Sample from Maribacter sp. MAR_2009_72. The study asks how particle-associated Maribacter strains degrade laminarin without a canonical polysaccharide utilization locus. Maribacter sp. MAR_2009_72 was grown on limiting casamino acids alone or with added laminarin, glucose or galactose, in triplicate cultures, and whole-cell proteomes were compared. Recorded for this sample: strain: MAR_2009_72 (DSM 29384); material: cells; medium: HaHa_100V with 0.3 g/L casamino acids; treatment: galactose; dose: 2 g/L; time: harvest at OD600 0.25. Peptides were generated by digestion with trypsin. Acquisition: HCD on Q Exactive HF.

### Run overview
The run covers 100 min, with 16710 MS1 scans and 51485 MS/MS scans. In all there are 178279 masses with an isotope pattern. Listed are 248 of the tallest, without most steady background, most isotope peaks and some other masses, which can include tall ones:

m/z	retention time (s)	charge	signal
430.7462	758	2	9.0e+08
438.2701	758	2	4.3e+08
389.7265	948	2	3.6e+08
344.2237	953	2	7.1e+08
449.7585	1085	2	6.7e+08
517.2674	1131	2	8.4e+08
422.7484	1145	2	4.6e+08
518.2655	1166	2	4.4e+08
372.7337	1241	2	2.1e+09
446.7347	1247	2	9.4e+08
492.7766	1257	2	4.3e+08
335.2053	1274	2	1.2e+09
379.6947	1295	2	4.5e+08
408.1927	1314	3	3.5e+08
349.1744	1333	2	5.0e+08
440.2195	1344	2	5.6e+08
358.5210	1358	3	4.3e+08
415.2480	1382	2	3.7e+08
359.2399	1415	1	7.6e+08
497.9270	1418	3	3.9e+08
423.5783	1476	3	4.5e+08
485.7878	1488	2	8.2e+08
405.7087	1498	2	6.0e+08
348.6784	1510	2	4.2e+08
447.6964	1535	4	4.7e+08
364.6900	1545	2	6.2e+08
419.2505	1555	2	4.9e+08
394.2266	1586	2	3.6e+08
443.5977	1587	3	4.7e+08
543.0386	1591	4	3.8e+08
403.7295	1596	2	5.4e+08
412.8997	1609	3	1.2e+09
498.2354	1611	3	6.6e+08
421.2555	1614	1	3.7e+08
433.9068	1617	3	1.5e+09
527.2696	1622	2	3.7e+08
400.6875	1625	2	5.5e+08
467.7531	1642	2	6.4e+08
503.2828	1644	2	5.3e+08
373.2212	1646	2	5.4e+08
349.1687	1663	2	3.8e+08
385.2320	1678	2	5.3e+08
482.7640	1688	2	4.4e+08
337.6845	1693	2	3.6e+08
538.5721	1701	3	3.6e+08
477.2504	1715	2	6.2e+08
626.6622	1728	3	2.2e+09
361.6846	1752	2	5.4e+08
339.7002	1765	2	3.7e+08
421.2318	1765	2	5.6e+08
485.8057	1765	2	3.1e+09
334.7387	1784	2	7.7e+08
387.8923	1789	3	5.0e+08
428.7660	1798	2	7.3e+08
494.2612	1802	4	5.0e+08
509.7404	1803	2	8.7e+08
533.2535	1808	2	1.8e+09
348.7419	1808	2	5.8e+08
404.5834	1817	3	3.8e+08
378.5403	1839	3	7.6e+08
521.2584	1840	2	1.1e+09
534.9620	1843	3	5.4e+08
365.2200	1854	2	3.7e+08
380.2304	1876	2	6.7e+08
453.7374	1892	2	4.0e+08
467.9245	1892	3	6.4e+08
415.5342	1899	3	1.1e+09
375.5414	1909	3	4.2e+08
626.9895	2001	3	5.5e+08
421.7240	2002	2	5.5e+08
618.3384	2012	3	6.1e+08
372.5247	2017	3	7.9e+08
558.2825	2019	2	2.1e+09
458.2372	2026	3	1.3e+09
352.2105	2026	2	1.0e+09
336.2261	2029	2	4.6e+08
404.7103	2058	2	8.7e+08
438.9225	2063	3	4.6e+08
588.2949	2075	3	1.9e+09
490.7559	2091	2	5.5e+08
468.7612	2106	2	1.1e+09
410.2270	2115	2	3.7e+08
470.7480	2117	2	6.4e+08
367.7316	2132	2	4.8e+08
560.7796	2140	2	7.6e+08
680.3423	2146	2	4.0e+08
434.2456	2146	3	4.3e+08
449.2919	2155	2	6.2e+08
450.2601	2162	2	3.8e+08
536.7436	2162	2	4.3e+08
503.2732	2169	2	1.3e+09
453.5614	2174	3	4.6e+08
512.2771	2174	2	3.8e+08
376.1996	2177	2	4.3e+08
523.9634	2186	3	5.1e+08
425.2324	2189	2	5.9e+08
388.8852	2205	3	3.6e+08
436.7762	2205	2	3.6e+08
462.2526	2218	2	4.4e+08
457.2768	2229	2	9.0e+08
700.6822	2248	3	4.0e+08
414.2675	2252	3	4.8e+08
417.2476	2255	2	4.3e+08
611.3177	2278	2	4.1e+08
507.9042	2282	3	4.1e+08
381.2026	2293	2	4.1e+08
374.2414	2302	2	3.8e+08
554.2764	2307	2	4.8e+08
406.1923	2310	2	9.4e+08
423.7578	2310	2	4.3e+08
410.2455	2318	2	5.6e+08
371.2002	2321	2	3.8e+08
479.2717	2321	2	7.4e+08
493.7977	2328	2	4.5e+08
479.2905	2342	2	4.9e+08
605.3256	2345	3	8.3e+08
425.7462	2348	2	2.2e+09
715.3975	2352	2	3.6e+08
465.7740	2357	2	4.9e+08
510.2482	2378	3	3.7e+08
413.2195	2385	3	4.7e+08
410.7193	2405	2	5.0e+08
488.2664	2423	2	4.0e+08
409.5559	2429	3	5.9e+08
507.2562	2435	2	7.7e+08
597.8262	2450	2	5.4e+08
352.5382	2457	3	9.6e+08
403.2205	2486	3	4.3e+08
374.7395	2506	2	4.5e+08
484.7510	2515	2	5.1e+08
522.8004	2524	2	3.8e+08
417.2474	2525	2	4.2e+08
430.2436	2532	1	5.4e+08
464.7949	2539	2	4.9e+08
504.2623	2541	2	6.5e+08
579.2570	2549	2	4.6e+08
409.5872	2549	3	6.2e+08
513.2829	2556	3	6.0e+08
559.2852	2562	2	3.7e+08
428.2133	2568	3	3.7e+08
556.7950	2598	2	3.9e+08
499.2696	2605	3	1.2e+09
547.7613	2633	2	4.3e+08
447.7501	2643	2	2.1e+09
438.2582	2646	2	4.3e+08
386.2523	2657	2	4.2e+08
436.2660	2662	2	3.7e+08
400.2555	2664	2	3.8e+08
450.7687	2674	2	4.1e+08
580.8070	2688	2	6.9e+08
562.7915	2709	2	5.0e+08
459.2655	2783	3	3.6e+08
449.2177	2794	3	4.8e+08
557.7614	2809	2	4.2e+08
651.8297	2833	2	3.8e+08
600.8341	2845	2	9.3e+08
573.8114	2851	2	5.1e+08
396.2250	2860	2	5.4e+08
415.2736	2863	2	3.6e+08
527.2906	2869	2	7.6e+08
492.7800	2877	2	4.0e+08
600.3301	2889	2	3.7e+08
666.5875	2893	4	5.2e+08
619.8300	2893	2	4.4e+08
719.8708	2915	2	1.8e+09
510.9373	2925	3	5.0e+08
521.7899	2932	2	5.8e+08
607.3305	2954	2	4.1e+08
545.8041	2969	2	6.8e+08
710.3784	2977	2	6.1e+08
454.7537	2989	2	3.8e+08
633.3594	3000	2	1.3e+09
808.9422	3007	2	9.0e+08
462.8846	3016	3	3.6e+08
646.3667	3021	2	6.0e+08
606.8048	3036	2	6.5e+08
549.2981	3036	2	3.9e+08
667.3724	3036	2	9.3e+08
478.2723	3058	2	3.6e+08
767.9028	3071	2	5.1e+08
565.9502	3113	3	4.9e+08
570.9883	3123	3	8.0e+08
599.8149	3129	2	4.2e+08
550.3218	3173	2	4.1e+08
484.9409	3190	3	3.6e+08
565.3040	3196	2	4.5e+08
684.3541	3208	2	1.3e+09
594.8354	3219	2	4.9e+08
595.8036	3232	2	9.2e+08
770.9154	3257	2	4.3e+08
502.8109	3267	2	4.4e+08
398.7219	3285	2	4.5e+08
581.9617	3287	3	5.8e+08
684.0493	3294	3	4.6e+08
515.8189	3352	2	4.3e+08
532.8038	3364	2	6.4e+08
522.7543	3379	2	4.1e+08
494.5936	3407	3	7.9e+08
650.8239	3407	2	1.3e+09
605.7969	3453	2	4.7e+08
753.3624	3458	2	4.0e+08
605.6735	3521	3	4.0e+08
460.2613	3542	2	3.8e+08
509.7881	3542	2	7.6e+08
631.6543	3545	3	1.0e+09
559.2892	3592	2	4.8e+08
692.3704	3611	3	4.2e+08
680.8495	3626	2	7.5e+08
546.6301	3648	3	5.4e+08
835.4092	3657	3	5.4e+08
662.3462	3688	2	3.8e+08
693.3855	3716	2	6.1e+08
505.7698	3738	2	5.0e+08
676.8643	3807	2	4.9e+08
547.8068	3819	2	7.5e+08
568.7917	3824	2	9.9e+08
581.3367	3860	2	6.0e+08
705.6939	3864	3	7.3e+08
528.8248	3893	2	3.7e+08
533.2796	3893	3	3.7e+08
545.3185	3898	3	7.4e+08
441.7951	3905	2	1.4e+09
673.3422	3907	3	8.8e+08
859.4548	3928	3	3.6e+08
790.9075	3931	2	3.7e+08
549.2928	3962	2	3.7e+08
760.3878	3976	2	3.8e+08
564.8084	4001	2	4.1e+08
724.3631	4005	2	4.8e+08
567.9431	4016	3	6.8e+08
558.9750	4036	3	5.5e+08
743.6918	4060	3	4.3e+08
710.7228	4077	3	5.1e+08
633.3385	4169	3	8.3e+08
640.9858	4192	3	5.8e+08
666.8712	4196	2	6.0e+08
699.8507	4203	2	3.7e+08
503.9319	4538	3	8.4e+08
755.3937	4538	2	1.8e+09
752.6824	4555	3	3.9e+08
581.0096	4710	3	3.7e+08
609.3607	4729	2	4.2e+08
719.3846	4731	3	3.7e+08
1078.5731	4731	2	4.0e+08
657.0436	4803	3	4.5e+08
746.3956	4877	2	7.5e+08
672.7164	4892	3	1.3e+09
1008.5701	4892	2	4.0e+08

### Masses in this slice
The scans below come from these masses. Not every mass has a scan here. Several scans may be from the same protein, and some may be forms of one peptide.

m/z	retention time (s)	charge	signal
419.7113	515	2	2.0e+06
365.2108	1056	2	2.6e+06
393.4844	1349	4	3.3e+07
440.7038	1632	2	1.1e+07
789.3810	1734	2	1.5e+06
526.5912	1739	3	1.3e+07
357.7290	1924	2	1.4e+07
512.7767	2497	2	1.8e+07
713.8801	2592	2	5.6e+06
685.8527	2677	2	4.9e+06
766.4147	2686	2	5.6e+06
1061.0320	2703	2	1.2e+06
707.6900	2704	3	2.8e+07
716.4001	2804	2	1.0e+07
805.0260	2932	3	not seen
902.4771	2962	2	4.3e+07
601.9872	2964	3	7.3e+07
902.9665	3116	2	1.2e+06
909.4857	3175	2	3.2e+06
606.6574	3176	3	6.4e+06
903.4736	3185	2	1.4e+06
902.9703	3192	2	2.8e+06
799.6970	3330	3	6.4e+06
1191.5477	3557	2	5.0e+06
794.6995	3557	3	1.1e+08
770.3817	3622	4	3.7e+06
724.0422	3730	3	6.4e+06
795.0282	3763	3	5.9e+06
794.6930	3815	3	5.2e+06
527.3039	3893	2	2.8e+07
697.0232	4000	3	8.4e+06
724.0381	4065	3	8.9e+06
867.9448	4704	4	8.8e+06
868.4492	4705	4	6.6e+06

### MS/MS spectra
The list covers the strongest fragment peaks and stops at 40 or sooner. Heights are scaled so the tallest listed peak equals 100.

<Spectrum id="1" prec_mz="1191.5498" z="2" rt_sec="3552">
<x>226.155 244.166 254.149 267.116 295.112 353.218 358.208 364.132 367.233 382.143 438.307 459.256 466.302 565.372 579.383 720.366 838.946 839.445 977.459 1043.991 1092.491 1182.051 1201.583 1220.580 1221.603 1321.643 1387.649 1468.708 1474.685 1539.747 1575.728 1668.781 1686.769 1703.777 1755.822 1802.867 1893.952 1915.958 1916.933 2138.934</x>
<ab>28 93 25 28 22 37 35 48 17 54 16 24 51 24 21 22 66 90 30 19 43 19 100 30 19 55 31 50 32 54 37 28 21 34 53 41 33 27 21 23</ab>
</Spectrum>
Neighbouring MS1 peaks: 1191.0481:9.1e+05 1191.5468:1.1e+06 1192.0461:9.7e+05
Labelled peaks: 244.166 [y2 +PK]; 358.208 [y3 +N]; 459.256 [y4 +T]; 720.366 [y6 +NF]; 977.459 [y8 +QE]; 1092.491 [y9 +D]; 1220.580 [y10 +K]; 1321.643 [y11 +T]; 1468.708 [y12 +F]; 1539.747 [y13 +A]; 1668.781 [y14 +E]; 1755.822 [y15 +S]; 1043.991 [y18(2+) +SML]; 295.112 [b2 +MY]; 382.143 [b3 +S]; 226.155 [y2-H2O]; 364.132 [b3-H2O]; 267.116 [a2]; 1182.051 [p-H2O(2+)]
Best candidate: MYSMLSEAFTKDQENFTNPK as its M+1 isotope
Confidence: 99%

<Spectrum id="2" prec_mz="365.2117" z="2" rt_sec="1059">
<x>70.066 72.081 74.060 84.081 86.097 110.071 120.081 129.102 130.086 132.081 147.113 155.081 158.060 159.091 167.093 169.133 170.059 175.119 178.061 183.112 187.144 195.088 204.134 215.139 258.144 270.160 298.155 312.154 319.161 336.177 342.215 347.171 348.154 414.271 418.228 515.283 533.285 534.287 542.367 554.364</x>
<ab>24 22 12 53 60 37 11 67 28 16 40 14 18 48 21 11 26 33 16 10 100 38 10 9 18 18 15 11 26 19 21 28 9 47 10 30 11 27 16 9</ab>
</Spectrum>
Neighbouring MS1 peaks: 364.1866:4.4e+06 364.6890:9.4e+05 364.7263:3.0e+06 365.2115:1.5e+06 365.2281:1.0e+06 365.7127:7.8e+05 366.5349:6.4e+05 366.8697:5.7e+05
Labelled peaks: 147.113 [y1 +K]; 204.134 [y2 +G]; 319.161 [y3 +N(+0.98)]; 418.228 [y4 +V]; 515.283 [y5 +P]; 258.144 [y5(2+)]; 215.139 [b2 +TI]; 129.102 [y1-H2O]; 130.086 [y1-NH3]; 74.060 [a1]; 187.144 [a2]; 312.154 [int PVN(+0.98)]; 70.066 [Imm-P]; 72.081 [Imm-V]; 84.081 [Imm-K-NH3]; 86.097 [Imm-L/I]
Best candidate: TIPVN(+0.98)GK
Confidence: 99%

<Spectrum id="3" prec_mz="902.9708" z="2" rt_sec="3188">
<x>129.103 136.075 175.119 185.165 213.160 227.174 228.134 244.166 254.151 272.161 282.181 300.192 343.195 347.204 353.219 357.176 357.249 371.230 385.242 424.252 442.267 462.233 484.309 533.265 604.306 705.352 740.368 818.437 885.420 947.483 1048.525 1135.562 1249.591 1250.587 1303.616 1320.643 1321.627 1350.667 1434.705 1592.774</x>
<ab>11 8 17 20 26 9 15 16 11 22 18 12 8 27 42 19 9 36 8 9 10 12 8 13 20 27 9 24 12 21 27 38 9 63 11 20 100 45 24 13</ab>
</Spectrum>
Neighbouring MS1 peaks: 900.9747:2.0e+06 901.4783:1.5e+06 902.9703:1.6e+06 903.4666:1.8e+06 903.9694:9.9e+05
Labelled peaks: 175.119 [y1 +R]; 347.204 [y3 +AT]; 462.233 [y4 +D]; 533.265 [y5 +A]; 604.306 [y6 +A]; 705.352 [y7 +T]; 818.437 [y8 +L]; 947.483 [y9 +E]; 1048.525 [y10 +T]; 1135.562 [y11 +S]; 1250.587 [y12 +N(+0.98)]; 1321.627 [y13 +A]; 1434.705 [y14 +I]; 1592.774 [y16 +SA]; 213.160 [b2 +VL]; 300.192 [b3 +S]; 371.230 [b4 +A]; 484.309 [b5 +I]; 1303.616 [y13-H2O]; 282.181 [b3-H2O]; 353.219 [b4-H2O]; 185.165 [a2]; 254.151 [int LSA-H2O]; 272.161 [int LSA]; 343.195 [int SAIA]; 385.242 [int LSAI]
Best candidate: VLSAIAN(+0.98)STELTAADATR
Confidence: 99%

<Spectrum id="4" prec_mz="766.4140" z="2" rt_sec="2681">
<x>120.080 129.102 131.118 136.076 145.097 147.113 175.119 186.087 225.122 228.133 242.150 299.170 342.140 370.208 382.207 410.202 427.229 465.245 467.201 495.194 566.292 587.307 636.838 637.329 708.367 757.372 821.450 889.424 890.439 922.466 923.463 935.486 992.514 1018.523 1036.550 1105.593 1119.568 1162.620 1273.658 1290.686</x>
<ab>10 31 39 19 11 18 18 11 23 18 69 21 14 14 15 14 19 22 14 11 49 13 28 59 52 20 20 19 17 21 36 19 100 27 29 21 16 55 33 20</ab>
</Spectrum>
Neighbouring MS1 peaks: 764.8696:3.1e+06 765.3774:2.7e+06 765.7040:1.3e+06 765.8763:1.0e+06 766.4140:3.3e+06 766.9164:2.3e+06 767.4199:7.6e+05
Labelled peaks: 147.113 [y1 +K]; 465.245 [y4 +GNF]; 566.292 [y5 +T]; 637.329 [y6 +A]; 708.367 [y7 +A]; 821.450 [y8 +L]; 935.486 [y9 +N]; 992.514 [y10 +G]; 1105.593 [y11 +I]; 1162.620 [y12 +G]; 1290.686 [y13 +Q]; 242.150 [b2 +LQ]; 370.208 [b3 +Q]; 427.229 [b4 +G]; 129.102 [y1-H2O]; 1273.658 [y13-NH3]; 636.838 [y13-H2O(2+)]; 225.122 [b2-NH3]; 410.202 [b4-NH3]; 186.087 [int QG]; 228.133 [int NL]; 299.170 [int QGI]; 120.080 [Imm-F]
Best candidate: LQQGIGNLAATGNFK
Confidence: 99%

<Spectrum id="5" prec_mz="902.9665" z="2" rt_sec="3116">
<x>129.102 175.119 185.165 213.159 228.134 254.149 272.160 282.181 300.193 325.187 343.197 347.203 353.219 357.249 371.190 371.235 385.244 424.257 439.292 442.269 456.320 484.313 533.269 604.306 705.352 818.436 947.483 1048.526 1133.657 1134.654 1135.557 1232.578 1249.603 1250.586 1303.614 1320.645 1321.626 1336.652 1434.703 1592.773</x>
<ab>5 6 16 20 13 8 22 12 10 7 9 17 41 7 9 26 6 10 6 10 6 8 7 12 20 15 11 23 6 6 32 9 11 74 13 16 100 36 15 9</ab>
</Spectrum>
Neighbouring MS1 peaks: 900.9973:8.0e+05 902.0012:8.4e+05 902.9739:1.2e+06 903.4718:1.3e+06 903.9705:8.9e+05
The same precursor as scan 3. Recurring here: scan 3's y8, y9, y10, y11, y12, y13, y14 and y16.
Labelled peaks: 175.119 [y1 +R]; 347.203 [y3 +AT]; 533.269 [y5 +AD]; 604.306 [y6 +A]; 705.352 [y7 +T]; 818.436 [y8 +L]; 947.483 [y9 +E]; 1048.526 [y10 +T]; 1135.557 [y11 +S]; 1250.586 [y12 +N(+0.98)]; 1321.626 [y13 +A]; 1434.703 [y14 +I]; 1592.773 [y16 +SA]; 213.159 [b2 +VL]; 300.193 [b3 +S]; 484.313 [b5 +AI]; 1232.578 [y12-H2O]; 1303.614 [y13-H2O]; 282.181 [b3-H2O]; 353.219 [b4-H2O]; 185.165 [a2]; 456.320 [a5]; 254.149 [int LSA-H2O]; 272.160 [int LSA]; 343.197 [int SAIA]; 371.190 [int AIAN(+0.98)]; 385.244 [int LSAI]
Best candidate: VLSAIAN(+0.98)STELTAADATR
Confidence: 98%

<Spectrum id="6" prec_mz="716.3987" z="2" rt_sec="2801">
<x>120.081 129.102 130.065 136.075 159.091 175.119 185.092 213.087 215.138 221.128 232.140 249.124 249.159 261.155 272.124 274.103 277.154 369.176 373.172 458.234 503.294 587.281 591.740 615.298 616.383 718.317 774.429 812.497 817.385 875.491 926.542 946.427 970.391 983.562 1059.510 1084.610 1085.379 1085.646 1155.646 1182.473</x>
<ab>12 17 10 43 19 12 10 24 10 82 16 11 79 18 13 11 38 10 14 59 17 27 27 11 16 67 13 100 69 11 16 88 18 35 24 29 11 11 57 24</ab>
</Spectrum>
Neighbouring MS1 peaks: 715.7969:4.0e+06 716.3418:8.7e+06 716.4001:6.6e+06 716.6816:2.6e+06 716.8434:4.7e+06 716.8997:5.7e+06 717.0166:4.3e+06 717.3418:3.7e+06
Labelled peaks: 175.119 [y1 +R]; 503.294 [y5]; 616.383 [y6 +L]; 812.497 [y8 +PV]; 926.542 [y9 +N]; 983.562 [y10 +G]; 1084.610 [y11 +T]; 1155.646 [y12 +A]; 277.154 [b2 +YI]; 249.159 [a2]; 136.075 [Imm-Y]
Best candidate: YIATGNPVLSGAIR
Confidence: 99%

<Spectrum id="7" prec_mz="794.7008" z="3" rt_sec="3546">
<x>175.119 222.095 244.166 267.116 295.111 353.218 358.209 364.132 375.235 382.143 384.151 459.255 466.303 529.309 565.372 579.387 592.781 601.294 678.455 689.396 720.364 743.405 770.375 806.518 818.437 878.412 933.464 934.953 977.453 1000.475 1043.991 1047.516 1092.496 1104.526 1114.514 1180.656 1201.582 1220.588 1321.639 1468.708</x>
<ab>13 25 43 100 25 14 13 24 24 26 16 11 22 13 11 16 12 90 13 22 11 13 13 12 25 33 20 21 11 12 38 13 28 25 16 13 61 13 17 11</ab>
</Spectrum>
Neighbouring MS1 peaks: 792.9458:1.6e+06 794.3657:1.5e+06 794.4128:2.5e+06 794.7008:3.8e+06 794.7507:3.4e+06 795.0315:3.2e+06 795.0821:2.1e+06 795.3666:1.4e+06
Labelled peaks: 244.166 [y2 +PK]; 358.209 [y3 +N]; 459.255 [y4 +T]; 720.364 [y6 +NF]; 1092.496 [y9 +DQE]; 1220.588 [y10 +K]; 1321.639 [y11 +T]; 1468.708 [y12 +F]; 770.375 [y13(2+) +A]; 878.412 [y15(2+) +SE]; 934.953 [y16(2+) +L]; 1000.475 [y17(2+) +M]; 1043.991 [y18(2+) +S]; 295.111 [b2 +MY]; 382.143 [b3 +S]; 364.132 [b3-H2O]; 267.116 [a2]
Best candidate: MYSMLSEAFTKDQENFTNPK as its M+1 isotope
Confidence: 99%

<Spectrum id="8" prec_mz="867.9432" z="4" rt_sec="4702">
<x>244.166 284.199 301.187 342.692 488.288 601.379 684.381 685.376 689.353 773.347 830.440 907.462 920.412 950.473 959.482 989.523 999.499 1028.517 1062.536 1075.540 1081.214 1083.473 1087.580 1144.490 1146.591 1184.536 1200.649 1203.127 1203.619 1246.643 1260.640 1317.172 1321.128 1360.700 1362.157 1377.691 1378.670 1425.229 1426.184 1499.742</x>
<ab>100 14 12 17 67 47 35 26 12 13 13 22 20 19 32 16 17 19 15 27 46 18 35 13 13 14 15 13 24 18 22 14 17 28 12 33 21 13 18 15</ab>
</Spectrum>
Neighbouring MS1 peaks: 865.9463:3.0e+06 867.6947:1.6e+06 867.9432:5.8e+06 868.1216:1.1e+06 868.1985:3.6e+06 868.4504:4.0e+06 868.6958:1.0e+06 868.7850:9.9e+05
Labelled peaks: 244.166 [y2 +PK]; 488.288 [y4 +PF]; 601.379 [y5 +I]; 301.187 [y5(2+)]; 830.440 [y7 +ND]; 959.482 [y8 +E]; 1087.580 [y9 +K]; 1200.649 [y10 +L]; 1146.591 [y20(2+)]; 1203.127 [y21(2+) +L]; 1260.640 [y22(2+) +D]; 1317.172 [y23(2+) +L]; 1360.700 [y24(2+) +S]; 907.462 [y24(3+)]; 1425.229 [y25(2+) +E]; 950.473 [y25(3+)]; 999.499 [y26(3+) +F]; 1028.517 [y27(3+) +S]; 1081.214 [y29(3+) +GT]; 284.199 [b3 +IIG]; 1075.540 [b29(3+)]; 1246.643 [b23-NH3(2+)]; 1203.619 [y21(2+) M+1]
Best candidate: IIGTSFESLDLAEDRGSFSELLKENDIPFPK as its M+1 isotope
Confidence: 99%

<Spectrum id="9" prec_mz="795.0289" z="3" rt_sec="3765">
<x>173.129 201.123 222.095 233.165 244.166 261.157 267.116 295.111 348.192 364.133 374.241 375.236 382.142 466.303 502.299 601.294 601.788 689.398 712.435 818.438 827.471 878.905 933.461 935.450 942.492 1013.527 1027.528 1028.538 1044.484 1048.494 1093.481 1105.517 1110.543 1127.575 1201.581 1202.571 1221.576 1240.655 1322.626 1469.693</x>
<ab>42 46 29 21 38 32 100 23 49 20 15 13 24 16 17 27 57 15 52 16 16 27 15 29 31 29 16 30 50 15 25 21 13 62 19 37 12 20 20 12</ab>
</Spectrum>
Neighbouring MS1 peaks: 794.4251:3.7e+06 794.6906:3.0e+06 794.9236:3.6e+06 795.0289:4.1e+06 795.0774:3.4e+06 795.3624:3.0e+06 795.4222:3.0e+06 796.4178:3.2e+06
Labelled peaks: 244.166 [y2 +PK]; 1093.481 [y9]; 1221.576 [y10 +K]; 1322.626 [y11 +T]; 1469.693 [y12 +F]; 878.905 [y15(2+) +SEA]; 935.450 [y16(2+) +L]; 1044.484 [y18(2+) +SM]; 295.111 [b2 +MY]; 382.142 [b3 +S]; 364.133 [b3-H2O]; 267.116 [a2]
Best candidate: MYSMLSEAFTKDQENFTN(+0.98)PK as its M+1 isotope
Confidence: 20%
Other possibilities: MYSMLSEAFTKDQEN(+0.98)FTNPK as its M+1 isotope (confidence 20%); MYSMLSEAFTKDQ(+0.98)ENFTNPK as its M+1 isotope (confidence 5%); none of these (confidence 55%)

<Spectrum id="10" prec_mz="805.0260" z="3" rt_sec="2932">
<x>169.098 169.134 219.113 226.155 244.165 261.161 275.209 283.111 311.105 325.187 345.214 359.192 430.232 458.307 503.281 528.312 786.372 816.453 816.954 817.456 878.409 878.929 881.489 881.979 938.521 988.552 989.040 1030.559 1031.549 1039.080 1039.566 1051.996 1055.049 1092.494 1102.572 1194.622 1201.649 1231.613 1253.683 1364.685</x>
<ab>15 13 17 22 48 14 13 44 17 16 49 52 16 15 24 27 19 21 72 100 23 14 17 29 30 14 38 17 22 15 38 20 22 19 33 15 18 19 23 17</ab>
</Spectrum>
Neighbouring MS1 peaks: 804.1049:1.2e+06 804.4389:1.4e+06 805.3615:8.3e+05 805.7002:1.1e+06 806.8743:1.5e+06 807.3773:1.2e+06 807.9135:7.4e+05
Labelled peaks: 244.165 [y2 +PK]; 1092.494 [y9]; 878.409 [y15(2+)]; 1051.996 [y18(2+) +SM(+15.99)L]; 311.105 [b2 +M(+15.99)Y]; 226.155 [y2-H2O]; 283.111 [a2]
Best candidate: M(+15.99)YSM(+15.99)LSEAFTKDQENFTNPK
Confidence: 60%
Other possibilities: none of these (confidence 40%)

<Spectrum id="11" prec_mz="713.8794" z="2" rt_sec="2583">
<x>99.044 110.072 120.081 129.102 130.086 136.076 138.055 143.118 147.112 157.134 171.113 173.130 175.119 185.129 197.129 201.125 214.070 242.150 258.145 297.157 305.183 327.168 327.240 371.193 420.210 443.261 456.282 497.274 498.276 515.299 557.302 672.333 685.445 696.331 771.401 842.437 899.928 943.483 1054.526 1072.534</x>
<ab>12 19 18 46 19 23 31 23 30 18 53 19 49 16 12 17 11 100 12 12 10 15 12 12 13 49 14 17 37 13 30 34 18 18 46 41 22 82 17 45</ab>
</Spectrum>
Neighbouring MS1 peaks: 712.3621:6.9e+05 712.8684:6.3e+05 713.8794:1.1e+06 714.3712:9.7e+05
Labelled peaks: 147.112 [y1 +K]; 443.261 [y4 +PAQ]; 557.302 [y5 +N]; 672.333 [y6 +D]; 771.401 [y7 +V]; 842.437 [y8 +A]; 943.483 [y9 +T]; 1072.534 [y10 +E]; 171.113 [b2 +GL]; 242.150 [b3 +A]; 129.102 [y1-H2O]; 130.086 [y1-NH3]; 258.145 [y2-NH3]; 1054.526 [y10-H2O]; 143.118 [a2]; 157.134 [int LA-CO]; 185.129 [int LA]; 297.157 [int PAQ]
Best candidate: GLALETAVDNPAQK
Confidence: 99%

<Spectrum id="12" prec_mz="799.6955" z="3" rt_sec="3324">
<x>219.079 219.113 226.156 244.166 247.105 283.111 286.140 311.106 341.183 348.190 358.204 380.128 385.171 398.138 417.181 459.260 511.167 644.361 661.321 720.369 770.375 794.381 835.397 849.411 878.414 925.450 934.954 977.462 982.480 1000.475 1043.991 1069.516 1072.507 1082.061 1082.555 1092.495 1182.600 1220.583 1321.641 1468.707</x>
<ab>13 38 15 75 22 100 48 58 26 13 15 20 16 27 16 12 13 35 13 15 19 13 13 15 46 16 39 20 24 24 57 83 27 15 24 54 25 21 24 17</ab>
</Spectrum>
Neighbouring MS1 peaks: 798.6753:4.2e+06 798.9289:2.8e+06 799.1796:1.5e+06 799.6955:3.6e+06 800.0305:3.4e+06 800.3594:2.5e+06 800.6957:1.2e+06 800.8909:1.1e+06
Labelled peaks: 244.166 [y2 +PK]; 358.204 [y3 +N]; 459.260 [y4 +T]; 720.369 [y6 +NF]; 849.411 [y7 +E]; 977.462 [y8 +Q]; 1092.495 [y9 +D]; 1220.583 [y10 +K]; 1321.641 [y11 +T]; 661.321 [y11(2+)]; 1468.707 [y12 +F]; 770.375 [y13(2+) +A]; 878.414 [y15(2+) +SE]; 934.954 [y16(2+) +L]; 1000.475 [y17(2+) +M]; 1043.991 [y18(2+) +S]; 311.106 [b2 +M(+15.99)Y]; 398.138 [b3 +S]; 226.156 [y2-H2O]; 341.183 [y3-NH3]; 247.105 [b2-CH4SO]; 380.128 [b3-H2O]; 511.167 [b4-H2O]; 283.111 [a2]; 219.079 [int SM]; 219.113 [int AF]
Best candidate: M(+15.99)YSMLSEAFTKDQENFTNPK
Confidence: 99%

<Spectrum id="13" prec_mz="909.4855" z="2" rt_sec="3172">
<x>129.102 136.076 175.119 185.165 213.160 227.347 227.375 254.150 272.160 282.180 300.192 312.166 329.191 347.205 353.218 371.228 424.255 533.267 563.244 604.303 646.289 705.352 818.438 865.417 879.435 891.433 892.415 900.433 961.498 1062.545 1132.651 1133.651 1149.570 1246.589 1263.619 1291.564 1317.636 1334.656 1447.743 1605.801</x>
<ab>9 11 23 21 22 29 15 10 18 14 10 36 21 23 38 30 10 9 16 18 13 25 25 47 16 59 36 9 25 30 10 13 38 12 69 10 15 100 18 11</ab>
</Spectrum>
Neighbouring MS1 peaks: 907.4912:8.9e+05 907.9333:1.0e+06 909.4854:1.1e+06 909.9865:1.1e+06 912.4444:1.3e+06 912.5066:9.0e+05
Compared with scan 3, this peptide measures about 13.03 Da heavier. The peaks in common include scan 3's b3, b4, y1, y3, y5, y6, y7 and y8. Shifted by that mass: that scan's y12 to 1263.619, y13 to 1334.656, y14 to 1447.743, y16 to 1605.801.
Labelled peaks: 175.119 [y1 +R]; 347.205 [y3 +AT]; 533.267 [y5 +AD]; 604.303 [y6 +A]; 705.352 [y7 +T]; 818.438 [y8 +L]; 961.498 [y9 +E(+14.02)]; 1062.545 [y10 +T]; 1149.570 [y11 +S]; 1263.619 [y12 +N]; 1334.656 [y13 +A]; 1447.743 [y14 +I]; 1605.801 [y16 +SA]; 213.160 [b2 +VL]; 300.192 [b3 +S]; 371.228 [b4 +A]; 329.191 [y3-H2O]; 1246.589 [y12-NH3]; 1317.636 [y13-NH3]; 282.180 [b3-H2O]; 353.218 [b4-H2O]; 185.165 [a2]; 254.150 [int LSA-H2O]; 272.160 [int LSA]
Best candidate: VLSAIANSTE(+14.02)LTAADATR
Confidence: 90%

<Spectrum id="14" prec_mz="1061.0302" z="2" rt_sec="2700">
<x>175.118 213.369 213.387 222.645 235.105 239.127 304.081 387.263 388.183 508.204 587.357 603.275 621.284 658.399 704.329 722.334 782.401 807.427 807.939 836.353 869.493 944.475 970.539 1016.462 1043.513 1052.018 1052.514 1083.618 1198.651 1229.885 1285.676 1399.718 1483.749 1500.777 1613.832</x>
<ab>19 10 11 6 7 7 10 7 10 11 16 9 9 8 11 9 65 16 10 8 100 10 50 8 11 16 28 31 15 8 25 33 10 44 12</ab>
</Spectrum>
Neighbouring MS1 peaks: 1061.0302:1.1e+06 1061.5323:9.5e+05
Labelled peaks: 587.357 [y5]; 658.399 [y6 +A]; 869.493 [y8 +PN]; 970.539 [y9 +T]; 1083.618 [y10 +I]; 1198.651 [y11 +D]; 1285.676 [y12 +S]; 1399.718 [y13 +N]; 1500.777 [y14 +T]; 1613.832 [y15 +L]; 807.427 [y15(2+)]; 235.105 [b2 +FS]; 508.204 [b5 +GTD]; 621.284 [b6 +L]; 722.334 [b7 +T]; 1483.749 [y14-NH3]; 603.275 [b6-H2O]; 704.329 [b7-H2O]; 1052.018 [p-H2O(2+)]; 1052.514 [p-NH3(2+)]
Best candidate: FSGTDLTNSDITPNAGLNRK
Confidence: 99%

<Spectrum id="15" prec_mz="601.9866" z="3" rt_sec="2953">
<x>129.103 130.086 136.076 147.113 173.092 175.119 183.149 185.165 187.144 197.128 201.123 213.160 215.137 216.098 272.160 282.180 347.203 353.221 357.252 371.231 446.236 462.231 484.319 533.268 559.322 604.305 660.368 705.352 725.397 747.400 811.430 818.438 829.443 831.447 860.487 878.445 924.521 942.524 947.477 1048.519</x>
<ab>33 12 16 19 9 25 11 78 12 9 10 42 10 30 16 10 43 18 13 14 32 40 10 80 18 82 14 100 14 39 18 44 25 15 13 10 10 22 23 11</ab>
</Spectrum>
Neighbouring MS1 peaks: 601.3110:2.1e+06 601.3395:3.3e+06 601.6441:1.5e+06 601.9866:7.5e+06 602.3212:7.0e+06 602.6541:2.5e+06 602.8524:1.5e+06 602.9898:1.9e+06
Against scan 5, this peptide measures about 0.98 Da lighter. The peaks in common include that scan's y1, y3, y5, y6, y7, y8, y9 and y10.
Labelled peaks: 175.119 [y1 +R]; 347.203 [y3 +AT]; 462.231 [y4 +D]; 533.268 [y5 +A]; 604.305 [y6 +A]; 705.352 [y7 +T]; 818.438 [y8 +L]; 947.477 [y9 +E]; 1048.519 [y10 +T]; 213.160 [b2 +VL]; 371.231 [b4 +SA]; 282.180 [b3-H2O]; 353.221 [b4-H2O]; 185.165 [a2]; 173.092 [int TA]; 187.144 [int LT-CO]; 197.128 [int LT-H2O]; 201.123 [int LS]; 215.137 [int LT]; 272.160 [int LSA]
Best candidate: VLSAIANSTELTAADATR
Confidence: 99%
Likely co-fragmented peptide: KIEVASGGSLLSTLGNQK, charge 3, m/z 601.34; its peaks: 147.113 [y1]; 446.236 [y4]; 559.322 [y5]; 660.368 [y6]; 747.400 [y7]; 829.443 [b9]; 860.487 [y8]; 942.524 [b10]

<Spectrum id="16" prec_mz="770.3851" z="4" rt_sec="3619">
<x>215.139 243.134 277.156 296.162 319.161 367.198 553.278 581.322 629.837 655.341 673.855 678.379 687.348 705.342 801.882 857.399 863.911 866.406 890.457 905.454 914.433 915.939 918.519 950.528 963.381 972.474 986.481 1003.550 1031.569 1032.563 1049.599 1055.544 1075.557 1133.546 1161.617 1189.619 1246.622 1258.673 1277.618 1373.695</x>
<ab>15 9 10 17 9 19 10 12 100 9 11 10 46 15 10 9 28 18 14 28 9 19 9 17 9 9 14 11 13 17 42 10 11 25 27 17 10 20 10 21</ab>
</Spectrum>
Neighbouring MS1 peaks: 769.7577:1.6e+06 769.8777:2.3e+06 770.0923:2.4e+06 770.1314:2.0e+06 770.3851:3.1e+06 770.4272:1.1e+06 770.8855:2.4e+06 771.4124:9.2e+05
Labelled peaks: 705.342 [y6]; 905.454 [y8 +SL]; 1075.557 [y10 +GI]; 1189.619 [y11 +N]; 1373.695 [y13 +PS]; 687.348 [y13(2+)]; 801.882 [y15(2+) +ND]; 866.406 [y16(2+) +E]; 915.939 [y17(2+) +V]; 972.474 [y18(2+) +I]; 243.134 [b2 +IE]; 986.481 [b9]; 1133.546 [b10 +F]; 1246.622 [b11 +I]; 857.399 [y16-H2O(2+)]; 215.139 [a2]
Best candidate: IEDDKNITGFIVENDPSNGISLGDEEKK as its M+2 isotope
Confidence: 90%

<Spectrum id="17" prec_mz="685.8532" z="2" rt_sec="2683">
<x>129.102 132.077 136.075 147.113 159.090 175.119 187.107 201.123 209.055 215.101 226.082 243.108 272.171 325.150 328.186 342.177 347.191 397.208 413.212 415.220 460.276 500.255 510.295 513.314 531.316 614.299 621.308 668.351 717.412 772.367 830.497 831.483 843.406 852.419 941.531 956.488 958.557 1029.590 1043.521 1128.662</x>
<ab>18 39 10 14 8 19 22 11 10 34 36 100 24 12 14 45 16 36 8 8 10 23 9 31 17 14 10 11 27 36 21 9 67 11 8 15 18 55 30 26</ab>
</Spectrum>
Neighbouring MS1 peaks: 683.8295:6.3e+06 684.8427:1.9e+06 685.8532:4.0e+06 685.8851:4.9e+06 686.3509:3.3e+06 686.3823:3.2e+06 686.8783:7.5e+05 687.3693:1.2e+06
Labelled peaks: 175.119 [y1 +R]; 500.255 [y4 +PNN]; 614.299 [y5 +N]; 772.367 [y7 +SA]; 843.406 [y8 +A]; 956.488 [y9 +I]; 1043.521 [y10 +S]; 215.101 [b2 +DV]; 328.186 [b3 +I]; 415.220 [b4 +S]; 397.208 [b4-H2O]; 510.295 [b5-H2O]; 187.107 [a2]
Best candidate: DVISIASANPNNR
Confidence: 99%
Likely co-fragmented peptide: NQVAQLSVAIAEK, charge 2, m/z 685.89; its peaks: 147.113 [y1]; 243.108 [b2]; 342.177 [b3]; 347.191 [y3]; 413.212 [b4]; 460.276 [y4]; 531.316 [y5]; 717.412 [y7]; 830.497 [y8]; 958.557 [y9]; 1029.590 [y10]; 1128.662 [y11]

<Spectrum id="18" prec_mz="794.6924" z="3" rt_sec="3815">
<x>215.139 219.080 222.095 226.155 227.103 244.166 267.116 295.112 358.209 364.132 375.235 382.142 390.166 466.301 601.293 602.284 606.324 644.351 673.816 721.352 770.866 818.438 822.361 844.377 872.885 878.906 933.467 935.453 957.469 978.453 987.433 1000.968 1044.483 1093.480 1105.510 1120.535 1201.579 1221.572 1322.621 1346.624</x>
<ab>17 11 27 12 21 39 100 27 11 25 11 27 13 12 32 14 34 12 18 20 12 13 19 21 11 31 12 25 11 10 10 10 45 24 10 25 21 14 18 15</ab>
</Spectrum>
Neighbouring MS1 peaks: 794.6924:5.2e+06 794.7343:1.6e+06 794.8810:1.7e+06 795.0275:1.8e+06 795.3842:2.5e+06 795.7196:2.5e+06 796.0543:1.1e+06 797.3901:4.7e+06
Labelled peaks: 244.166 [y2 +PK]; 358.209 [y3 +N]; 606.324 [y5 +FT]; 721.352 [y6 +N(+0.98)]; 978.453 [y8 +QE]; 1093.480 [y9 +D]; 1221.572 [y10 +K]; 1322.621 [y11 +T]; 770.866 [y13(2+) +AF]; 878.906 [y15(2+) +SE]; 935.453 [y16(2+) +L]; 1000.968 [y17(2+) +M]; 1044.483 [y18(2+) +S]; 295.112 [b2 +MY]; 382.142 [b3 +S]; 226.155 [y2-H2O]; 602.284 [y10-H2O(2+)]; 364.132 [b3-H2O]; 822.361 [b14-H2O(2+)]; 267.116 [a2]; 219.080 [int SM]
Best candidate: MYSMLSEAFTKDQEN(+0.98)FTNPK
Confidence: 98%

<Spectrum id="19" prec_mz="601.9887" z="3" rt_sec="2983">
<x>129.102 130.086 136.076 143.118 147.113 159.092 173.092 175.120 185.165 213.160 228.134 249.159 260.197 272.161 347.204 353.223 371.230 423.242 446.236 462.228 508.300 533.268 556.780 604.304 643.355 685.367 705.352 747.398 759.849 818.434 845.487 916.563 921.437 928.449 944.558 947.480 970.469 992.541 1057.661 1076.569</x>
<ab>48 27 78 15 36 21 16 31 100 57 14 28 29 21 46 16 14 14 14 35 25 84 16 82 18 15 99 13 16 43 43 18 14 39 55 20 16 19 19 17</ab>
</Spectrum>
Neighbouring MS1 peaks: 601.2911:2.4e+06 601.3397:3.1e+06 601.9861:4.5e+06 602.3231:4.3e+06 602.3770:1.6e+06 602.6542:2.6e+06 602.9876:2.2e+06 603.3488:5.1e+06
The same precursor as scan 15. Shared peaks include scan 15's y1, y3, y4, y5, y6, y7, y8 and y9.
Labelled peaks: 175.120 [y1 +R]; 347.204 [y3 +AT]; 462.228 [y4 +D]; 533.268 [y5 +A]; 604.304 [y6 +A]; 705.352 [y7 +T]; 818.434 [y8 +L]; 947.480 [y9 +E]; 213.160 [b2 +VL]; 371.230 [b4 +SA]; 185.165 [a2]; 173.092 [int TA]; 272.161 [int LSA]
Best candidate: VLSAIANSTELTAADATR
Confidence: 99%

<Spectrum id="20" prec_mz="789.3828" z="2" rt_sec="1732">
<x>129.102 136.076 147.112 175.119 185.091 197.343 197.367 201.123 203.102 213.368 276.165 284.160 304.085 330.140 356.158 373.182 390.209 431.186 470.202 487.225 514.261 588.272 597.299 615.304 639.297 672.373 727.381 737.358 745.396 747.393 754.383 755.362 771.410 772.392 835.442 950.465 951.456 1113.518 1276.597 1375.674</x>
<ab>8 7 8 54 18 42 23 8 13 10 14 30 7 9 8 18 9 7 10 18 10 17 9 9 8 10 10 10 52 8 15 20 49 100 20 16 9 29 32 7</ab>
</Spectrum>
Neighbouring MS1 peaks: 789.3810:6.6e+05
Labelled peaks: 147.112 [y1 +K]; 672.373 [y6]; 835.442 [y7 +Y]; 950.465 [y8 +D]; 1113.518 [y9 +Y]; 1276.597 [y10 +Y]; 1375.674 [y11 +V]; 203.102 [b2 +TT]; 129.102 [y1-H2O]; 185.091 [b2-H2O]; 284.160 [b3-H2O]; 136.076 [Imm-Y]
Best candidate: TTVYYDYGRPSQK
Confidence: 99%

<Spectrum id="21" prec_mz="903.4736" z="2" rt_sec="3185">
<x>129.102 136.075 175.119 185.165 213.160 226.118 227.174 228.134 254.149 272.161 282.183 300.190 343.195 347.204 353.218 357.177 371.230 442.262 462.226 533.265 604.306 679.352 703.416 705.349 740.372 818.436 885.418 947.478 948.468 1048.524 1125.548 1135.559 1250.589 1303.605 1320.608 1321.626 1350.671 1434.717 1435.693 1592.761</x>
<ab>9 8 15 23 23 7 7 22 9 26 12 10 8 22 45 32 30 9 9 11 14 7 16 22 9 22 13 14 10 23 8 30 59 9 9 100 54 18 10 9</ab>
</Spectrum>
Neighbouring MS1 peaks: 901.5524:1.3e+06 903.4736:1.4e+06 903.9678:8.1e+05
Labelled peaks: 175.119 [y1 +R]; 347.204 [y3 +AT]; 462.226 [y4 +D]; 533.265 [y5 +A]; 604.306 [y6 +A]; 705.349 [y7 +T]; 818.436 [y8 +L]; 947.478 [y9 +E]; 1048.524 [y10 +T]; 1135.559 [y11 +S]; 1250.589 [y12 +N(+0.98)]; 1321.626 [y13 +A]; 1434.717 [y14 +I]; 1592.761 [y16 +SA]; 213.160 [b2 +VL]; 300.190 [b3 +S]; 371.230 [b4 +A]; 1303.605 [y13-H2O]; 282.183 [b3-H2O]; 353.218 [b4-H2O]; 740.372 [b8-NH3]; 185.165 [a2]; 254.149 [int LSA-H2O]; 272.161 [int LSA]; 343.195 [int SAIA]
Best candidate: VLSAIAN(+0.98)STELTAADATR as its M+1 isotope
Confidence: 90%

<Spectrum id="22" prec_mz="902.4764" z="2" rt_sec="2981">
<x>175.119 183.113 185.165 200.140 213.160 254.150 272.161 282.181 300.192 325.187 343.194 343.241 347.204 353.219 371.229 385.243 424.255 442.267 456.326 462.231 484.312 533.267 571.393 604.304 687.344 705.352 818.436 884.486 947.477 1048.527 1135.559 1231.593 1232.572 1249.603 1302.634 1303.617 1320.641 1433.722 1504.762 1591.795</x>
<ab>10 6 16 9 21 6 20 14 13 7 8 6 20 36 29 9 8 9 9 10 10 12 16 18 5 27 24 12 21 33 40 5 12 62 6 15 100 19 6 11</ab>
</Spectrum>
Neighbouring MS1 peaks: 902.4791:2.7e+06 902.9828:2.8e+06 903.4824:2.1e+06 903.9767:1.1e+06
Same neutral mass as scan 15, in a different charge state and at about the same time. The peaks in common include that scan's y3, y4, y5, y6, y7, y8, y9 and y10.
Labelled peaks: 175.119 [y1 +R]; 347.204 [y3 +AT]; 462.231 [y4 +D]; 533.267 [y5 +A]; 604.304 [y6 +A]; 705.352 [y7 +T]; 818.436 [y8 +L]; 947.477 [y9 +E]; 1048.527 [y10 +T]; 1135.559 [y11 +S]; 1249.603 [y12 +N]; 1320.641 [y13 +A]; 1433.722 [y14 +I]; 1504.762 [y15 +A]; 1591.795 [y16 +S]; 213.160 [b2 +VL]; 300.192 [b3 +S]; 371.229 [b4 +A]; 484.312 [b5 +I]; 687.344 [y7-H2O]; 1231.593 [y12-H2O]; 1232.572 [y12-NH3]; 1302.634 [y13-H2O]; 1303.617 [y13-NH3]; 282.181 [b3-H2O]; 353.219 [b4-H2O]; 185.165 [a2]; 254.150 [int LSA-H2O]; 272.161 [int LSA]; 385.243 [int LSAI]
Best candidate: VLSAIANSTELTAADATR
Confidence: 99%

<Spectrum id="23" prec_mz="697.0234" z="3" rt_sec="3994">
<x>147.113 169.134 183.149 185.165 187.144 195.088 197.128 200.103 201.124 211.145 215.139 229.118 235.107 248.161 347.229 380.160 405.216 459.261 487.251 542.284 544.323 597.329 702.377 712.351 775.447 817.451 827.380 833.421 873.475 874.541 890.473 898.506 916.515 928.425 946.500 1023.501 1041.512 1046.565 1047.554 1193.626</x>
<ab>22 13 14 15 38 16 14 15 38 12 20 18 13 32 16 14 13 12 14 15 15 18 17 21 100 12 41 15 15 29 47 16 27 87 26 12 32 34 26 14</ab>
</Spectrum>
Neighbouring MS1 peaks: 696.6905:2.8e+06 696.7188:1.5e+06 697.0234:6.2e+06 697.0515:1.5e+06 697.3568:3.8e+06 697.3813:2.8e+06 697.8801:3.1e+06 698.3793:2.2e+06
Labelled peaks: 147.113 [y1 +K]; 248.161 [y2 +T]; 347.229 [y3 +V]; 597.329 [y5 +SY]; 712.351 [y6 +D]; 827.380 [y7 +D]; 928.425 [y8 +T]; 1041.512 [y9 +L]; 215.139 [b2 +TL]; 916.515 [b8]; 1047.554 [b9 +M]; 1023.501 [y9-H2O]; 197.128 [b2-H2O]; 898.506 [b8-H2O]; 187.144 [a2]; 183.149 [int PL-CO]; 201.124 [int VT]; 211.145 [int PL]
Best candidate: TLKPLFESMLTDDSYVTK as its M+1 isotope
Confidence: 99%

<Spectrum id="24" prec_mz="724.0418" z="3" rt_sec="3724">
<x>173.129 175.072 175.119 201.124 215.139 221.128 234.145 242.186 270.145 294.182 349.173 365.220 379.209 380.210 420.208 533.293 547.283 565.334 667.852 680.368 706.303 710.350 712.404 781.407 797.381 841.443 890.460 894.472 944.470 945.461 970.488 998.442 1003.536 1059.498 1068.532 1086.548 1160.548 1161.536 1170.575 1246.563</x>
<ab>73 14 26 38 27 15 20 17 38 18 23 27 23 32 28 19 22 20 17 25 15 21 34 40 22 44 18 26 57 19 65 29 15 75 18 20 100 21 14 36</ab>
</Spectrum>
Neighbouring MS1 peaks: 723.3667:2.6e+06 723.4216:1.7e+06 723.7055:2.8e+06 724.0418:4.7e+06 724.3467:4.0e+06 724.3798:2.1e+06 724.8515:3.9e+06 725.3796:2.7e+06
Labelled peaks: 294.182 [y2 +FK]; 365.220 [y3 +A]; 565.334 [y5 +SI]; 712.404 [y6 +F]; 841.443 [y7 +E]; 970.488 [y8 +E]; 242.186 [b2 +IK]; 1086.548 [b11]; 533.293 [y9-H2O(2+)]; 894.472 [b9-H2O]; 1068.532 [b11-H2O]
Best candidate: IKVPNGSDTSSIEEFSIAFK as its M+1 isotope
Confidence: 90%

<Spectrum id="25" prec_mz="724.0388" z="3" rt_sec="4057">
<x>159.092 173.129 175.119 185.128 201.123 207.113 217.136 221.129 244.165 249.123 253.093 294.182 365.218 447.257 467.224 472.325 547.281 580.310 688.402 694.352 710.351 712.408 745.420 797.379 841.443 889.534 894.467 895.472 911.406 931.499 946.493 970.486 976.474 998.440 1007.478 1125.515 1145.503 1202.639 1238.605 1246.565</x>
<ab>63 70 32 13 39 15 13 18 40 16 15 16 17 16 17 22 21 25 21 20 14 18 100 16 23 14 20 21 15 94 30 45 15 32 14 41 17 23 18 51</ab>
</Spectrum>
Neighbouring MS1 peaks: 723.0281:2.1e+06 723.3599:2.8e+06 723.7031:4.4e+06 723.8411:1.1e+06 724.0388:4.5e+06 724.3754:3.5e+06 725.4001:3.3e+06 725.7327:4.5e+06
Labelled peaks: 175.119 [y1 +R]; 472.325 [y4 +IAL]; 294.182 [y5(2+) +D]; 688.402 [y6 +T]; 745.420 [y7 +G]; 931.499 [y8 +W]; 253.093 [b2 +DH]; 467.224 [b4 +TL]; 580.310 [b5 +L]; 694.352 [b6 +N]; 1125.515 [b10]; 1238.605 [b11 +I]; 185.128 [int IA]; 159.092 [Imm-W]
Best candidate: DHTLLNTQSDIWGTDIALR as its M+1 isotope
Confidence: 90%

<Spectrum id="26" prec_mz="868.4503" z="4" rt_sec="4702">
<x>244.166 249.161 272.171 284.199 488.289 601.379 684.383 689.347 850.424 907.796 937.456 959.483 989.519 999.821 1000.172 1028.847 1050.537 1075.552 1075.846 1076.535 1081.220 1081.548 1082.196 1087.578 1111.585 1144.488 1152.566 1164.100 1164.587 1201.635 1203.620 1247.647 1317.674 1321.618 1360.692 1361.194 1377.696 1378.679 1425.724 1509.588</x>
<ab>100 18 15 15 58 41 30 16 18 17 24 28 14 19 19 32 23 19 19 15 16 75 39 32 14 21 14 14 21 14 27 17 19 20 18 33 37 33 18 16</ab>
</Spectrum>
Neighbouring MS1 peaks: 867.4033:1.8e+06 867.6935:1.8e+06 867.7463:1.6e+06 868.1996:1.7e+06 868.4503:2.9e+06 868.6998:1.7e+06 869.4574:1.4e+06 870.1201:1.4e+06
Labelled peaks: 244.166 [y2 +PK]; 488.289 [y4 +PF]; 601.379 [y5 +I]; 959.483 [y8 +END]; 1087.578 [y9 +K]; 1360.692 [y24(2+)]; 1081.220 [y29(3+)]; 284.199 [b3 +IIG]; 1247.647 [b12]; 1075.552 [b29(3+)]; 1081.548 [y29(3+) M+1]; 1361.194 [y24(2+) M+1]
Best candidate: IIGTSFESLDLAEDRGSFSELLKENDIPFPK as its M+3 isotope
Confidence: 85%
Other possibilities: none of these (confidence 15%)

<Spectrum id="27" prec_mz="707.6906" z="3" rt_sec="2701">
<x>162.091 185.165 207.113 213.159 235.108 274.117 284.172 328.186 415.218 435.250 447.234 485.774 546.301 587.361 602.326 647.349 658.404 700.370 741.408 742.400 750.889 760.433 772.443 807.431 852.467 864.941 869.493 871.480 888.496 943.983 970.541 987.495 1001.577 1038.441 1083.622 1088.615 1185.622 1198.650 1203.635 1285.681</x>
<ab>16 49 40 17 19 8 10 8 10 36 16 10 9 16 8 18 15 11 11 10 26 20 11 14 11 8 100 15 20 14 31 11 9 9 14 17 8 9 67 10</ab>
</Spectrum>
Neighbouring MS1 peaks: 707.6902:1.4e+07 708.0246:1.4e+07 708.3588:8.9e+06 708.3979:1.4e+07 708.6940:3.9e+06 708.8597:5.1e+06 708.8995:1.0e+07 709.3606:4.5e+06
Same neutral mass as scan 14, at another charge and at about the same time. Recurring here: scan 14's y5, y6, y8, y9, y10, y11, y12 and y15(2+).
Labelled peaks: 587.361 [y5]; 658.404 [y6 +A]; 772.443 [y7 +N]; 869.493 [y8 +P]; 435.250 [y8(2+)]; 970.541 [y9 +T]; 485.774 [y9(2+)]; 1083.622 [y10 +I]; 1198.650 [y11 +D]; 1285.681 [y12 +S]; 700.370 [y13(2+) +N]; 750.889 [y14(2+) +T]; 807.431 [y15(2+) +L]; 864.941 [y16(2+) +D]; 943.983 [y18(2+) +GT]; 987.495 [y19(2+) +S]; 235.108 [b2 +FS]; 1038.441 [b10]; 852.467 [y8-NH3]; 274.117 [b3-H2O]; 207.113 [a2]
Best candidate: FSGTDLTNSDITPNAGLNRK
Confidence: 99%

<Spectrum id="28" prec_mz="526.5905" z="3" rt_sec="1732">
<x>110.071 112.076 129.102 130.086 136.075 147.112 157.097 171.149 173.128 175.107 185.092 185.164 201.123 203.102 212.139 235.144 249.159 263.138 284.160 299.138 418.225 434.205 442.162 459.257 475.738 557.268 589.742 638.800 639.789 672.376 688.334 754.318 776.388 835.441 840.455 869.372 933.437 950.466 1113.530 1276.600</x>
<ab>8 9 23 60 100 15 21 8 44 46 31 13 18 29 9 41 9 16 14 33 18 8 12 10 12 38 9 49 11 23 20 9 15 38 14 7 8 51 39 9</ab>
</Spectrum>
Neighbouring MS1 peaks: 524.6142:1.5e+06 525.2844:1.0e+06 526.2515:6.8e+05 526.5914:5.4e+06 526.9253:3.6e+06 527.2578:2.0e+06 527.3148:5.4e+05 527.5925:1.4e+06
Same neutral mass as scan 20, in a different charge state and at about the same time. Shared peaks include that scan's b2, y1, y6, y7, y8, y9 and y10.
Labelled peaks: 147.112 [y1 +K]; 459.257 [y4 +PSQ]; 672.376 [y6 +GR]; 835.441 [y7 +Y]; 418.225 [y7(2+)]; 950.466 [y8 +D]; 475.738 [y8(2+)]; 1113.530 [y9 +Y]; 557.268 [y9(2+)]; 1276.600 [y10 +Y]; 638.800 [y10(2+)]; 688.334 [y11(2+) +V]; 203.102 [b2 +TT]; 129.102 [y1-H2O]; 130.086 [y1-NH3]; 933.437 [y8-NH3]; 185.092 [b2-H2O]; 284.160 [b3-H2O]; 175.107 [a2]; 173.128 [int TV-CO]; 201.123 [int TV]; 235.144 [int VY-CO]; 263.138 [int VY]; 442.162 [int YYD]; 136.075 [Imm-Y]
Best candidate: TTVYYDYGRPSQK
Confidence: 99%

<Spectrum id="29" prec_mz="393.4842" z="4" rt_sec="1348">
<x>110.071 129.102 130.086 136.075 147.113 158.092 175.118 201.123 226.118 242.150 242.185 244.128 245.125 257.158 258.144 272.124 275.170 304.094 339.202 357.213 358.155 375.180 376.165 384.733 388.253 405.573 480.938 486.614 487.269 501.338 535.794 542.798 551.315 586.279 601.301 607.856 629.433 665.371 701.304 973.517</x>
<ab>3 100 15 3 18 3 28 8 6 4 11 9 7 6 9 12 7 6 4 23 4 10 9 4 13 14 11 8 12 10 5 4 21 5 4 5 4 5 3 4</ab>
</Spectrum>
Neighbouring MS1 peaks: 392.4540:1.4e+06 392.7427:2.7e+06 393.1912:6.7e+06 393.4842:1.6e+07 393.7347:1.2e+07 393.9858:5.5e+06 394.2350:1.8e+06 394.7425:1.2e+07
Labelled peaks: none made
Best candidate: no confident match

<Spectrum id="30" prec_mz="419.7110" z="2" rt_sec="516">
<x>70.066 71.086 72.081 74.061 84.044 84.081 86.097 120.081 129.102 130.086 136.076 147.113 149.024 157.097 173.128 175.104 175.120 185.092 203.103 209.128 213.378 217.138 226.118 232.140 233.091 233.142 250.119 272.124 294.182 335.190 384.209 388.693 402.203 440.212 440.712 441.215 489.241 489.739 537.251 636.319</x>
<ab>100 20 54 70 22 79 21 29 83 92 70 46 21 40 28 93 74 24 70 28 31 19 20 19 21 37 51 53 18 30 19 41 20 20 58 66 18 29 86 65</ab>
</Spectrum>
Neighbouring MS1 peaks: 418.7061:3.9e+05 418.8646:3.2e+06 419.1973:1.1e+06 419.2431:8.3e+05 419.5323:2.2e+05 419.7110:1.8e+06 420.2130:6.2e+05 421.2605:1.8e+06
Labelled peaks: 147.113 [y1 +K]; 335.190 [y3 +TS]; 537.251 [y5 +SD]; 636.319 [y6 +V]; 203.103 [b2 +TT]; 129.102 [y1-H2O]; 130.086 [y1-NH3]; 185.092 [b2-H2O]; 74.061 [a1]; 72.081 [Imm-V]; 84.081 [Imm-K-NH3]
Best candidate: TTVSDTSK
Confidence: 75%
Other possibilities: none of these (confidence 25%)

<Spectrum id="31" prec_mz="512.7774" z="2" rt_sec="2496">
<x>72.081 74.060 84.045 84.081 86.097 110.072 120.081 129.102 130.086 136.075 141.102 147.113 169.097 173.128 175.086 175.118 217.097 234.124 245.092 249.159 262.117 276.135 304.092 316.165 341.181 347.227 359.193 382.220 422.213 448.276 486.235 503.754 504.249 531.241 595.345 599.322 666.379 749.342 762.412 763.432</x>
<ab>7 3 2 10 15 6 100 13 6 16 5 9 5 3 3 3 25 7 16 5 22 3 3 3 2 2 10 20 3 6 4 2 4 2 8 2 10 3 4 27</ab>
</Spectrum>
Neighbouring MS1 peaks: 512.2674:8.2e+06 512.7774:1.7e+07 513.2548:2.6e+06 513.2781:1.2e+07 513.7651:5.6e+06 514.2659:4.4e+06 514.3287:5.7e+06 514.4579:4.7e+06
Labelled peaks: 147.113 [y1 +K]; 347.227 [y3 +SI]; 448.276 [y4 +T]; 595.345 [y5 +F]; 666.379 [y6 +A]; 763.432 [y7 +P]; 382.220 [y7(2+)]; 262.117 [b2 +FN]; 129.102 [y1-H2O]; 130.086 [y1-NH3]; 245.092 [b2-NH3]; 234.124 [a2]; 141.102 [int PA-CO]; 169.097 [int PA]; 316.165 [int PAF]; 74.060 [Imm-T]; 84.081 [Imm-K-NH3]; 86.097 [Imm-L/I]; 120.081 [Imm-F]
Best candidate: FNPAFTSIK
Confidence: 99%

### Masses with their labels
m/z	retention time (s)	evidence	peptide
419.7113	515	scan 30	TTVSDTSK (uncertain)
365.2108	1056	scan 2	TIPVN(+0.98)GK
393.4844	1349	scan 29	unlabelled
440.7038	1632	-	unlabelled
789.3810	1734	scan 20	TTVYYDYGRPSQK
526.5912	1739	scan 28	TTVYYDYGRPSQK
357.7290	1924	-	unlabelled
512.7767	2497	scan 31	FNPAFTSIK
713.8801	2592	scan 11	GLALETAVDNPAQK
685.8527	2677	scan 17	DVISIASANPNNR
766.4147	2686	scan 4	LQQGIGNLAATGNFK
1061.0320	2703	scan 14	FSGTDLTNSDITPNAGLNRK
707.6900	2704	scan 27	FSGTDLTNSDITPNAGLNRK
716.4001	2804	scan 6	YIATGNPVLSGAIR
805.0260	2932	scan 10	M(+15.99)YSM(+15.99)LSEAFTKDQENFTNPK (uncertain)
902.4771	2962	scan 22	VLSAIANSTELTAADATR
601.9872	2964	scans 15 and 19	VLSAIANSTELTAADATR
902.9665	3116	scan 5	VLSAIAN(+0.98)STELTAADATR
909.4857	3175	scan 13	VLSAIANSTE(+14.02)LTAADATR
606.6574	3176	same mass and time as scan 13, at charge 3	VLSAIANSTE(+14.02)LTAADATR
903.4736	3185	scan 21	VLSAIAN(+0.98)STELTAADATR as its M+1 isotope
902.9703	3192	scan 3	VLSAIAN(+0.98)STELTAADATR
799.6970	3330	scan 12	M(+15.99)YSMLSEAFTKDQENFTNPK
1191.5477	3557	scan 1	MYSMLSEAFTKDQENFTNPK as its M+1 isotope
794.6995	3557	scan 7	MYSMLSEAFTKDQENFTNPK as its M+1 isotope
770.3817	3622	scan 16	IEDDKNITGFIVENDPSNGISLGDEEKK as its M+2 isotope
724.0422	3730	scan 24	IKVPNGSDTSSIEEFSIAFK as its M+1 isotope
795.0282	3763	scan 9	MYSMLSEAFTKDQENFTN(+0.98)PK as its M+1 isotope (only a guess)
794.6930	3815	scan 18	MYSMLSEAFTKDQEN(+0.98)FTNPK
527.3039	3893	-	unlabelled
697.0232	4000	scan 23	TLKPLFESMLTDDSYVTK as its M+1 isotope
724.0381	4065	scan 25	DHTLLNTQSDIWGTDIALR as its M+1 isotope
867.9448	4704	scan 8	IIGTSFESLDLAEDRGSFSELLKENDIPFPK as its M+1 isotope
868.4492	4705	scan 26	IIGTSFESLDLAEDRGSFSELLKENDIPFPK as its M+3 isotope